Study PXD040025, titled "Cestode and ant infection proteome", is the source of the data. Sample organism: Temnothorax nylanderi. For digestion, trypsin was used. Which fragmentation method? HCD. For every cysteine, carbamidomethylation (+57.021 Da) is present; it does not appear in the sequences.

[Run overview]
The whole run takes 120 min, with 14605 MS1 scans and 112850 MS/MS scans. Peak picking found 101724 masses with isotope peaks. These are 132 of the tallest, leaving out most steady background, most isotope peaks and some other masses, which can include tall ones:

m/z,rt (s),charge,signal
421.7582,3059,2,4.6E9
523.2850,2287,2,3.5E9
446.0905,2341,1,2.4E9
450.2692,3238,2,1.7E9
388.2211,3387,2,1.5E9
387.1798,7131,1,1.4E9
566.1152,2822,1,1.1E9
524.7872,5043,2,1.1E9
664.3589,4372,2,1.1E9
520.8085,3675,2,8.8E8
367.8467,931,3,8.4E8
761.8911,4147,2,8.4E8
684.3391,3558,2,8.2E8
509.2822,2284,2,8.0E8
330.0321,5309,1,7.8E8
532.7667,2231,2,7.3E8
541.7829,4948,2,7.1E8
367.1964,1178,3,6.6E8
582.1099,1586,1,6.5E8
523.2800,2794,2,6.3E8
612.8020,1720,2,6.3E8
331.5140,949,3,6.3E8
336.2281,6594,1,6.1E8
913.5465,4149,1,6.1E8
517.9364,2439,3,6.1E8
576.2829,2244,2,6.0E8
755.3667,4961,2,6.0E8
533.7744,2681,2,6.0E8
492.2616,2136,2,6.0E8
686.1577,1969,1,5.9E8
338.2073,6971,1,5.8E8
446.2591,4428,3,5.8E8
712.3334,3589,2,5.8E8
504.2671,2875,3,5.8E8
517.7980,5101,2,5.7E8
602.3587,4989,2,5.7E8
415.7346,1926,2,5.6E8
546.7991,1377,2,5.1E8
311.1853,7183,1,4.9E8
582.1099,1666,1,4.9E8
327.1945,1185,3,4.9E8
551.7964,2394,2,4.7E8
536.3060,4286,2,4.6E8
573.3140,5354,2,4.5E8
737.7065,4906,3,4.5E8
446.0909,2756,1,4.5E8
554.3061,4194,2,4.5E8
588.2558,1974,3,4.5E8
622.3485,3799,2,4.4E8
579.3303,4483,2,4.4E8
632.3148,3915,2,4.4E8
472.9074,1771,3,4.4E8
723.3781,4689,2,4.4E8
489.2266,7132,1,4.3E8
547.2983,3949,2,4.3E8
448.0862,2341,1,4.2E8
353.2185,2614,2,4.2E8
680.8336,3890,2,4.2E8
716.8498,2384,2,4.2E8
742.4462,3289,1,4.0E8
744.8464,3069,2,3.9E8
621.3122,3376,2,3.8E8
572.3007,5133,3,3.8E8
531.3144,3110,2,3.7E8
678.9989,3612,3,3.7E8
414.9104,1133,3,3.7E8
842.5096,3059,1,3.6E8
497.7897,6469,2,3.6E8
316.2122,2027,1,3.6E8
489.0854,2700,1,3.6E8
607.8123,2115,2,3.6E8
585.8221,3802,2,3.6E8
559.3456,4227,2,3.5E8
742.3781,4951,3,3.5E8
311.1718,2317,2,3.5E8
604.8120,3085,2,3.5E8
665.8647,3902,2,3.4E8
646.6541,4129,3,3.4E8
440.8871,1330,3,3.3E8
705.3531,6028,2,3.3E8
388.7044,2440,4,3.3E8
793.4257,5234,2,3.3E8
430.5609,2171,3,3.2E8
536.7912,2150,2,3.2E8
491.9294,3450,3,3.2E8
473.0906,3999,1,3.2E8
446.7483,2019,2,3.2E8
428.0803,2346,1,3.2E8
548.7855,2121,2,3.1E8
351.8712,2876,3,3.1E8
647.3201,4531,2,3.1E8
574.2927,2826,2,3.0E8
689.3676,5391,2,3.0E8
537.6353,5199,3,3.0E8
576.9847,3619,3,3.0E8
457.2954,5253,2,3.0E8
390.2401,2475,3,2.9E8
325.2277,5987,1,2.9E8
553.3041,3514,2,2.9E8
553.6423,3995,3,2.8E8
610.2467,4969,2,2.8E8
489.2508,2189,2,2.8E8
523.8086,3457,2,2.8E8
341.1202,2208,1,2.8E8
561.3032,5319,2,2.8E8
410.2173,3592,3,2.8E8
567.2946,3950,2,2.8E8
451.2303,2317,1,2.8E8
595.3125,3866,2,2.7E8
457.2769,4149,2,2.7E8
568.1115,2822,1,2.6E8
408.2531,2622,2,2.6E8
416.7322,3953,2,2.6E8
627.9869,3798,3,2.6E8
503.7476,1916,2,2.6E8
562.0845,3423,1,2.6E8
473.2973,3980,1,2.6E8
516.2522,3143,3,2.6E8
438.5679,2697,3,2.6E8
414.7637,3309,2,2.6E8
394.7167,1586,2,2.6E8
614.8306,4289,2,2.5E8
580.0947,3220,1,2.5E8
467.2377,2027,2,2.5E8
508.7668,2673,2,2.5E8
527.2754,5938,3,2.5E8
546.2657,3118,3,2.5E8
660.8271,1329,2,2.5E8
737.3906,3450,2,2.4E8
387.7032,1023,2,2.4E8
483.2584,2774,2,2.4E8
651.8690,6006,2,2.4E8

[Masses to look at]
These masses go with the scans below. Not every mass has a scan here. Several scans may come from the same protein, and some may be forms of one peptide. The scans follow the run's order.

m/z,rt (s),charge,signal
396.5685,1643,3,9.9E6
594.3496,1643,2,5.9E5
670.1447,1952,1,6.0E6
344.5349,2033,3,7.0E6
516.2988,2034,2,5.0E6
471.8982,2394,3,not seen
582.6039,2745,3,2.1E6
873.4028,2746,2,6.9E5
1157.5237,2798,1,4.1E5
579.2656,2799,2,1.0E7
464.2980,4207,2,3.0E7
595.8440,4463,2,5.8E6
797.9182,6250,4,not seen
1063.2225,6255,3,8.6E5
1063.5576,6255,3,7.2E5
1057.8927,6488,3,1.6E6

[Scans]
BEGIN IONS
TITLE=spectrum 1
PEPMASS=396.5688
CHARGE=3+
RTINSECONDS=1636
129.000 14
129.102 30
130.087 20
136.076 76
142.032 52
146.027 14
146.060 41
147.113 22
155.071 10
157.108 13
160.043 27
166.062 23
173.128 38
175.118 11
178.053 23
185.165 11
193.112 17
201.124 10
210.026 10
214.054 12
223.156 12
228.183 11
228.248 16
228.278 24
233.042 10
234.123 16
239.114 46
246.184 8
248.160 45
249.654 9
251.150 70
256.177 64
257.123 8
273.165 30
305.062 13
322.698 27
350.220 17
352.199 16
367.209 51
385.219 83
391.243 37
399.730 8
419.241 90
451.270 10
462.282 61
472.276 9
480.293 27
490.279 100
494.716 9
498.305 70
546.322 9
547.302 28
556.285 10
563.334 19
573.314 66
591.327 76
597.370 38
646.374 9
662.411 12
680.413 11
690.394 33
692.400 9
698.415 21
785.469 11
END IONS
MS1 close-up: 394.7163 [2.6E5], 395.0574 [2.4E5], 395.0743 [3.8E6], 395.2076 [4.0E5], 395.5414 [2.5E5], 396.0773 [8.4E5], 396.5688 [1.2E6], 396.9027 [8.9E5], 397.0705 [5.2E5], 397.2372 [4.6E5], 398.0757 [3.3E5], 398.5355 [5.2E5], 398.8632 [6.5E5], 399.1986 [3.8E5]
Peaks accounted for: y1 +K at 147.113, y2 +T at 248.160, y3 +H at 385.219, y3(2+) at 193.112, y4 +I at 498.305, y4(2+) at 249.654, y5 +V at 597.370, y6 +T at 698.415, b2 +RV at 256.177, b3 +Y at 419.241, b4 +A at 490.279, b5 +T at 591.327, b6 +V at 690.394, y1-H2O at 129.102, y1-NH3 at 130.087, y3-H2O at 367.209, y4-H2O at 480.293, y6-H2O at 680.413, b5-H2O at 573.314, b7-H2O at 785.469, a2 at 228.183, a3 at 391.243, a4 at 462.282, a5 at 563.334, TV-CO internal at 173.128, TV internal at 201.124, IH-CO internal at 223.156, HT internal at 239.114, IH internal at 251.150, VIH internal at 350.220, IHT internal at 352.199, TVIH internal at 451.270, Y immonium at 136.076
Interpretation: RVYATVIHTK, almost certain

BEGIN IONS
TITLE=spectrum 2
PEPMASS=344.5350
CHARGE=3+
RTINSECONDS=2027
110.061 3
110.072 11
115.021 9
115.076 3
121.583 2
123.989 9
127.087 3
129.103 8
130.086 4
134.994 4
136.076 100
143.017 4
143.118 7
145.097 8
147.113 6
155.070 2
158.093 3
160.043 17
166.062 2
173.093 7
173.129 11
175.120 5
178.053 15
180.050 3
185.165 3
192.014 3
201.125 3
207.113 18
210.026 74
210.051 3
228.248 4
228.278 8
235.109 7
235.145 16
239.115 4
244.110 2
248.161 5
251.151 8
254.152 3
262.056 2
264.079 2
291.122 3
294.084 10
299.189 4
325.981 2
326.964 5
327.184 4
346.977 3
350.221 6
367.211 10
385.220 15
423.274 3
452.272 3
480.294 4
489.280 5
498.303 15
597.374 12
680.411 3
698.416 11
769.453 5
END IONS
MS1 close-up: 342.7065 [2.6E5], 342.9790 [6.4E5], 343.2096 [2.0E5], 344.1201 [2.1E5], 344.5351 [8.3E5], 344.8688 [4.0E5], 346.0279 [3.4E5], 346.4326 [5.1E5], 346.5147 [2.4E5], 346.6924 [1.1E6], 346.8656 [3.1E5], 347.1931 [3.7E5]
Relative to scan 1, this peptide measures about 156.10 Da lighter. Recurring here: that scan's y1, y2, y3, y4, y5 and y6.
Peaks accounted for: y1 +K at 147.113, y2 +T at 248.161, y3 +H at 385.220, y4 +I at 498.303, y5 +V at 597.374, y5(2+) at 299.189, y6 +T at 698.416, y7 +A at 769.453, y1-H2O at 129.103, y1-NH3 at 130.086, y3-H2O at 367.211, y4-H2O at 480.294, y6-H2O at 680.411, a2 at 235.145, AT-CO internal at 145.097, AT internal at 173.093, TV-CO internal at 173.129, TV internal at 201.125, YA-CO internal at 207.113, YA internal at 235.109, HT internal at 239.115, IH internal at 251.151, VIH internal at 350.221, H immonium at 110.072, Y immonium at 136.076
Interpretation: VYATVIHTK, almost certain

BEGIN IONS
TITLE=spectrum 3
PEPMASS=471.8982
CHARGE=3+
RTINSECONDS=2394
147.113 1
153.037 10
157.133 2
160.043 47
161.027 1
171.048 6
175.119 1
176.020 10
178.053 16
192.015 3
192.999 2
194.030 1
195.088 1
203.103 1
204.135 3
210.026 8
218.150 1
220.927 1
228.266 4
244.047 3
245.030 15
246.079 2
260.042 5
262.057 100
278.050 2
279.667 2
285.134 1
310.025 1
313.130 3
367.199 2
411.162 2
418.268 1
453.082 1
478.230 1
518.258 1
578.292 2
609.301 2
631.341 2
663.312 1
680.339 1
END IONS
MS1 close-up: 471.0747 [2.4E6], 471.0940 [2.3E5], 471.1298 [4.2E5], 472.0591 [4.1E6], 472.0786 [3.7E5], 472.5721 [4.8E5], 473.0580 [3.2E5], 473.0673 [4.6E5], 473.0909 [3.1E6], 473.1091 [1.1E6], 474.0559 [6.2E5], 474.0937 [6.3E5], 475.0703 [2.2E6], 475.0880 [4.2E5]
Peaks accounted for: y1 +K at 147.113, y2 +A at 218.150, y4 +SI at 418.268, y5 +C at 578.292, b2 +GH at 195.088, b4 +SE at 411.162
Interpretation: GHSEPASGLCSIAK, more likely than not

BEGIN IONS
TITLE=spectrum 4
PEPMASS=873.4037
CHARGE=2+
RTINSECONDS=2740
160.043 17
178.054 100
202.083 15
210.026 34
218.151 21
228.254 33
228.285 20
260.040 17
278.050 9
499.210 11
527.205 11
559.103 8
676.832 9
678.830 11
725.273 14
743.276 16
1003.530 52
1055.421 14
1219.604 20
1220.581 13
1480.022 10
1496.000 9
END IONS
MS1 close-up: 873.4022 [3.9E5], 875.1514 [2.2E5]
Peaks accounted for: y2 +AK at 218.151, y10 at 1003.530, y12 +SE at 1219.604, y13(2+) +H at 678.830, b2 +SN at 202.083, b5 +MGH at 527.205, b7 +SE at 743.276, b11 at 1055.421, b7-H2O at 725.273, a5 at 499.210
Interpretation: SNMGHSEPASGLCSIAK, highly likely

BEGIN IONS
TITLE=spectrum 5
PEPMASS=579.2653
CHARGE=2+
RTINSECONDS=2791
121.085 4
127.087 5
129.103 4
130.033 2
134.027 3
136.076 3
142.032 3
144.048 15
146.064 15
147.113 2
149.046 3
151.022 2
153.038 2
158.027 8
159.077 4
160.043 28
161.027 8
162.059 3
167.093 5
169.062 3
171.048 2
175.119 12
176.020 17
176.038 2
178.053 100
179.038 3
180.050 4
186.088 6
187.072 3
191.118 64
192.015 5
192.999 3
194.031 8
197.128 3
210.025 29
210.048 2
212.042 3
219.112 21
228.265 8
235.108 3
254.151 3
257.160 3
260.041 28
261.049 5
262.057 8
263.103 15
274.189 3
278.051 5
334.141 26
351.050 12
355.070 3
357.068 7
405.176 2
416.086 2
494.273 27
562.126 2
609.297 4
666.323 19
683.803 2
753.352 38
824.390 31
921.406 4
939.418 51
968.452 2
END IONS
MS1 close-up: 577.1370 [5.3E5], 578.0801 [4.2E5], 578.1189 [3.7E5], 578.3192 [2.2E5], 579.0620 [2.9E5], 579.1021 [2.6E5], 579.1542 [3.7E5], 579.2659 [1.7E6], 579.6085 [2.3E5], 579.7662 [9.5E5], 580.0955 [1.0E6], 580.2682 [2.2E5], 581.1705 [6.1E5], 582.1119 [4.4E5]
Peaks accounted for: y1 +R at 175.119, y2 +V at 274.189, y4 +GY at 494.273, y5 +D at 609.297, y6 +G at 666.323, y7 +S at 753.352, y8 +A at 824.390, y9 +D at 939.418, b2 +AF at 219.112, b3 +D at 334.141, b4 +A at 405.176, y2-NH3 at 257.160, y9-H2O at 921.406, a2 at 191.118, AS internal at 159.077, DA internal at 187.072, FD-CO internal at 235.108, FD internal at 263.103, Y immonium at 136.076
Interpretation: AFDASGDGYVR, almost certain

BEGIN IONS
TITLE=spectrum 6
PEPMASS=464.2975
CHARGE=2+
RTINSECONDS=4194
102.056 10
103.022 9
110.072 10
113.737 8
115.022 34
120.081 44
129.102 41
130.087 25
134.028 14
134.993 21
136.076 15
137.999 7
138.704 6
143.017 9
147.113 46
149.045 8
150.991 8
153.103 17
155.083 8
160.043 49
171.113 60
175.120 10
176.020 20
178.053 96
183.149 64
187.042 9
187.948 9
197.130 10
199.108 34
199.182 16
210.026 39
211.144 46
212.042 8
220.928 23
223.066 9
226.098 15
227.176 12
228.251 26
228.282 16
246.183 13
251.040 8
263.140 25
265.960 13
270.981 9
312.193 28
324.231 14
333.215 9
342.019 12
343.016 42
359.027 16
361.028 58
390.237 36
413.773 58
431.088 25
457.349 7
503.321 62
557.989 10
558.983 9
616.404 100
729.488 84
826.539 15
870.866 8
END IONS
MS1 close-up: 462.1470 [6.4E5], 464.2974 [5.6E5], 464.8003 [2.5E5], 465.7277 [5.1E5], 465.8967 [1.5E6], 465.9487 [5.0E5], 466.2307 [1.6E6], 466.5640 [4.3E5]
Peaks accounted for: y1 +K at 147.113, y2 +V at 246.183, y3 +S at 333.215, y4 +G at 390.237, y5 +I at 503.321, y6 +L at 616.404, y7 +L at 729.488, y8 +P at 826.539, y8(2+) at 413.773, b2 +TP at 199.108, b3 +L at 312.193, y1-H2O at 129.102, y1-NH3 at 130.087, a2 at 171.113, PLL internal at 324.231
Interpretation: TPLLIGSVK, about even / TPLLLGSVK, about even

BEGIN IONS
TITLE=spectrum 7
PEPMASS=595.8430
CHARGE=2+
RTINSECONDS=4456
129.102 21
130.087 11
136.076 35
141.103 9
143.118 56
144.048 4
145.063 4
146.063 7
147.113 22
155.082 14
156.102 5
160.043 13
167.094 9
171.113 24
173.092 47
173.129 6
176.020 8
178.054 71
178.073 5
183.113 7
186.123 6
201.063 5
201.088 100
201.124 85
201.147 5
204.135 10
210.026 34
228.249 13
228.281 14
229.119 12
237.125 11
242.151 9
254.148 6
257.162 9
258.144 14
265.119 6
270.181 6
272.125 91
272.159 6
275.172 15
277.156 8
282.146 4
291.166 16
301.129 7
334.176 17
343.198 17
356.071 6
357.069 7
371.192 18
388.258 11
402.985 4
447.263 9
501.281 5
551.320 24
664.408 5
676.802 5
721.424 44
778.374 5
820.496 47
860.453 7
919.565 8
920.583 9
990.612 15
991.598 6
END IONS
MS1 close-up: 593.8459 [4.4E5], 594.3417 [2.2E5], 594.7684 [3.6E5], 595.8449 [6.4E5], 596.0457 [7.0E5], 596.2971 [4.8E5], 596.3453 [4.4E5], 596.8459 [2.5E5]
Peaks accounted for: y1 +K at 147.113, y2 +Q at 275.172, y3 +L at 388.258, y4 +Y at 551.320, y5 +I at 664.408, y6 +G at 721.424, y7 +V at 820.496, y8 +V at 919.565, b2 +AE at 201.088, b3 +A at 272.125, b4 +V at 371.192, y1-H2O at 129.102, y1-NH3 at 130.087, y2-H2O at 257.162, y2-NH3 at 258.144, a2 at 173.092, a4 at 343.198, AV-CO internal at 143.118, AV internal at 171.113, LQ internal at 242.151, AVV internal at 270.181, IY internal at 277.156, GIY internal at 334.176, GIYL internal at 447.263, Y immonium at 136.076
Interpretation: AEAVVGIYLQK, almost certain

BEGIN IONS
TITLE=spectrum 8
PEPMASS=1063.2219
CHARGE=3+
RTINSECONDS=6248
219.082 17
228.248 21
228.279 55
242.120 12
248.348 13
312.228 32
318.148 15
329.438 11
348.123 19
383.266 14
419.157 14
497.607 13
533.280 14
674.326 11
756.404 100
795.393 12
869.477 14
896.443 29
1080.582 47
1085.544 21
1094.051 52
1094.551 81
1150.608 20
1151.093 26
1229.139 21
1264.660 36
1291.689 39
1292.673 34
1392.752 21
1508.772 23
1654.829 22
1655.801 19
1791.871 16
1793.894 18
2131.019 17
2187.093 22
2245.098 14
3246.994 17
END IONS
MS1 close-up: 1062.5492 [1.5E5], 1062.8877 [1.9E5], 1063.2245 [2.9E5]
Peaks accounted for: y7 at 756.404, y8 +I at 869.477, y10 +PN at 1080.582, y12 +PN at 1291.689, y15 +FDT at 1654.829, y16 +H at 1791.871, y16(2+) at 896.443, y20 at 2187.093, y20(2+) at 1094.051, y21(2+) +I at 1150.608, b3 +VLV at 312.228, b4 +A at 383.266, b17 at 1793.894, y20-NH3(2+) at 1085.544, b13-NH3 at 1264.660, AM(+15.99) internal at 219.082, VAM(+15.99) internal at 318.148, AM(+15.99)E internal at 348.123, AM(+15.99)EA internal at 419.157, PANLH internal at 533.280, y20(2+) M+1 at 1094.551
Interpretation: VLVAM(+15.99)EAGVIPANLHFDTPNPNIPALNEGR selected as M+2, more likely than not / VLVAM(+15.99)EAGVIPAN(+0.98)LHFDTPNPNIPALNEGR selected as M+1, less likely

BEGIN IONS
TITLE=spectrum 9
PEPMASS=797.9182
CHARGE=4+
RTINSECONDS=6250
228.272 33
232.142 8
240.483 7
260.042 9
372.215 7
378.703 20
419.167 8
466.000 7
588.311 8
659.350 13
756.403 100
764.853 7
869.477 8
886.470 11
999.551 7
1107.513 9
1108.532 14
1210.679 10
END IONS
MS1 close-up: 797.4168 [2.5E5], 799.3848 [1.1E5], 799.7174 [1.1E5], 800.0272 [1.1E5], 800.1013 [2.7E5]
Peaks accounted for: y2 +GR at 232.142, y5 +LNE at 588.311, y7 +PA at 756.403, y7(2+) at 378.703, y8 +I at 869.477, b6 at 659.350, b9 +AGV at 886.470, b10 +I at 999.551
Interpretation: VLVAM(+15.99)EAGVIPANLHFDTPNPNIPALNEGR selected as M+3, about even / VLVAM(+15.99)EAGVIPAN(+0.98)LHFDTPNPNIPALNEGR selected as M+2, less likely

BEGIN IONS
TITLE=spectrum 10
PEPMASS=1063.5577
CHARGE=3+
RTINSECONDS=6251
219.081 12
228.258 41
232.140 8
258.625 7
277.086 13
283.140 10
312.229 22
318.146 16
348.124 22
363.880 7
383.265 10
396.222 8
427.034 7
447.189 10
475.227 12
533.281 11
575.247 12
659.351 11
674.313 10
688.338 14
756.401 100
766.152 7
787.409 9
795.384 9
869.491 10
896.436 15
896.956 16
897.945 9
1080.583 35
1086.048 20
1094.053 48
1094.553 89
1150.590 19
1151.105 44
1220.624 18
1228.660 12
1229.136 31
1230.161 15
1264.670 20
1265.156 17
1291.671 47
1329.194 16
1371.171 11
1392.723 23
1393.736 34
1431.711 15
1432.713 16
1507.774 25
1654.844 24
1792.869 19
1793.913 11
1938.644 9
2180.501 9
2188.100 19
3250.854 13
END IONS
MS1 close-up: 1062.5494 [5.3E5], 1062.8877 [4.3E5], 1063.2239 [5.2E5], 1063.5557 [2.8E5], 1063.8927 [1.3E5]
Peaks accounted for: y2 +GR at 232.140, y4 +NE at 475.227, y7 +PAL at 756.401, y8 +I at 869.491, y10 +PN at 1080.583, y12 +PN at 1291.671, y13 +T at 1392.723, y14 +D at 1507.774, y15 +F at 1654.844, y16(2+) +H at 896.436, y20(2+) at 1094.053, y21(2+) +I at 1150.590, y23(2+) +GV at 1228.660, b3 +VLV at 312.229, b4 +A at 383.265, b6 +M(+15.99)E at 659.351, b8 +AG at 787.409, b17 at 1793.913, y13-NH3(2+) at 688.338, b13-NH3 at 1264.670, AM(+15.99) internal at 219.081, M(+15.99)E internal at 277.086, PAN internal at 283.140, VAM(+15.99) internal at 318.146, AM(+15.99)E internal at 348.124, IPAN internal at 396.222, VAM(+15.99)E internal at 447.189, PANLH internal at 533.281, y20(2+) M+1 at 1094.553, y13 M+1 at 1393.736
Interpretation: VLVAM(+15.99)EAGVIPANLHFDTPNPNIPALNEGR selected as M+3, about even / VLVAM(+15.99)EAGVIPAN(+0.98)LHFDTPNPNIPALNEGR selected as M+2, about even

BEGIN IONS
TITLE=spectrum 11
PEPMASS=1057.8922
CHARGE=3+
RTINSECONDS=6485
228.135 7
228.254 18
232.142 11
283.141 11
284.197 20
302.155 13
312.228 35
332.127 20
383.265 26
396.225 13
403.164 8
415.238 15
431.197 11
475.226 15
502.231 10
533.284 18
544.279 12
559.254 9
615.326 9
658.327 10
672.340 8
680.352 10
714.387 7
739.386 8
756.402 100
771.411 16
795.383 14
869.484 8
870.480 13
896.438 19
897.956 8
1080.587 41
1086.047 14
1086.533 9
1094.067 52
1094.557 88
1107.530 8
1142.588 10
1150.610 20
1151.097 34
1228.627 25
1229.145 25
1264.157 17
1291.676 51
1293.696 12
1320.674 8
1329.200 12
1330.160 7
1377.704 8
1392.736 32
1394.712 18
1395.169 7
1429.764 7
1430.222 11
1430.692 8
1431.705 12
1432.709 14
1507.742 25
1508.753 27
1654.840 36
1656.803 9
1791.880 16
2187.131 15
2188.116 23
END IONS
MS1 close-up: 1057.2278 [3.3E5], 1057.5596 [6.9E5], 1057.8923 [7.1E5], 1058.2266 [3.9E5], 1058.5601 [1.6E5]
Peaks accounted for: y2 +GR at 232.142, y4 +NE at 475.226, y7 +PAL at 756.402, y8 +I at 869.484, y10 +PN at 1080.587, y12 +PN at 1291.676, y13 +T at 1392.736, y14 +D at 1507.742, y15 +F at 1654.840, y16 +H at 1791.880, y16(2+) at 896.438, y21(2+) at 1150.610, y23(2+) +GV at 1228.627, y24(2+) +A at 1264.157, b3 +VLV at 312.228, b4 +A at 383.265, b7 +MEA at 714.387, b8 +G at 771.411, b9 +V at 870.480, b21 at 2187.131, b21(2+) at 1094.067, b22(2+) +N at 1151.097, y7-NH3 at 739.386, b22-NH3(2+) at 1142.588, NL internal at 228.135, PAN internal at 283.141, LVA internal at 284.197, VAM internal at 302.155, AME internal at 332.127, IPAN internal at 396.225, AMEA internal at 403.164, LVAM internal at 415.238, VAME internal at 431.197, PANLH internal at 533.284, PANLHF internal at 680.352, y14 M+1 at 1508.753, b21 M+1 at 2188.116
Interpretation: VLVAMEAGVIPANLHFDTPNPNIPALNEGR selected as M+2, almost certain

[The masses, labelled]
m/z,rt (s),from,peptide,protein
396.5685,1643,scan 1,RVYATVIHTK,Fatty acid synthase (A0A6J1PYK4)
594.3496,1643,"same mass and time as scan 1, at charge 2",RVYATVIHTK,Fatty acid synthase (A0A6J1PYK4)
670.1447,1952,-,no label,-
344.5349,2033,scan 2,VYATVIHTK,Fatty acid synthase (A0A6J1PYK4)
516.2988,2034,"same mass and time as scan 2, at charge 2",VYATVIHTK,Fatty acid synthase (A0A6J1PYK4)
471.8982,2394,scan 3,GHSEPASGLCSIAK (uncertain),"Fatty acid synthase (A0A6J1PYK4), if the peptide is right"
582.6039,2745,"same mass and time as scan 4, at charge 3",SNMGHSEPASGLCSIAK,Fatty acid synthase (A0A6J1PYK4)
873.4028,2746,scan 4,SNMGHSEPASGLCSIAK,Fatty acid synthase (A0A6J1PYK4)
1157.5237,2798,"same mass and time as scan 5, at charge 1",AFDASGDGYVR,Fatty acid synthase (A0A6J1PYK4)
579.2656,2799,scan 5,AFDASGDGYVR,Fatty acid synthase (A0A6J1PYK4)
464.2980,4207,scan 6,TPLLIGSVK (I or L uncertain),Fatty acid synthase (A0A6J1PYK4)
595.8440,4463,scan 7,AEAVVGIYLQK,Fatty acid synthase (A0A6J1PYK4)
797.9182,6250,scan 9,VLVAM(+15.99)EAGVIPANLHFDTPNPNIPALNEGR selected as M+3 (only a guess),"Fatty acid synthase (A0A6J1PYK4), if the peptide is right"
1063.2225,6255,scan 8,VLVAM(+15.99)EAGVIPANLHFDTPNPNIPALNEGR selected as M+2 (uncertain),Fatty acid synthase (A0A6J1PYK4)
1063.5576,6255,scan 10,VLVAM(+15.99)EAGVIPANLHFDTPNPNIPALNEGR selected as M+3 (uncertain),Fatty acid synthase (A0A6J1PYK4)
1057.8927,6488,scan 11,VLVAMEAGVIPANLHFDTPNPNIPALNEGR selected as M+2,Fatty acid synthase (A0A6J1PYK4)

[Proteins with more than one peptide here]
- Scans 1, 2, 4, 5, 6, 7, 8, 10 and 11: 7 peptides of Fatty acid synthase (LOC112456262, A0A6J1PYK4, Temnothorax curvispinosus). These scans cover residues 240-261, 267-276 and 344-399 of its 2414 residues. Scans 3 and 9 may belong here too.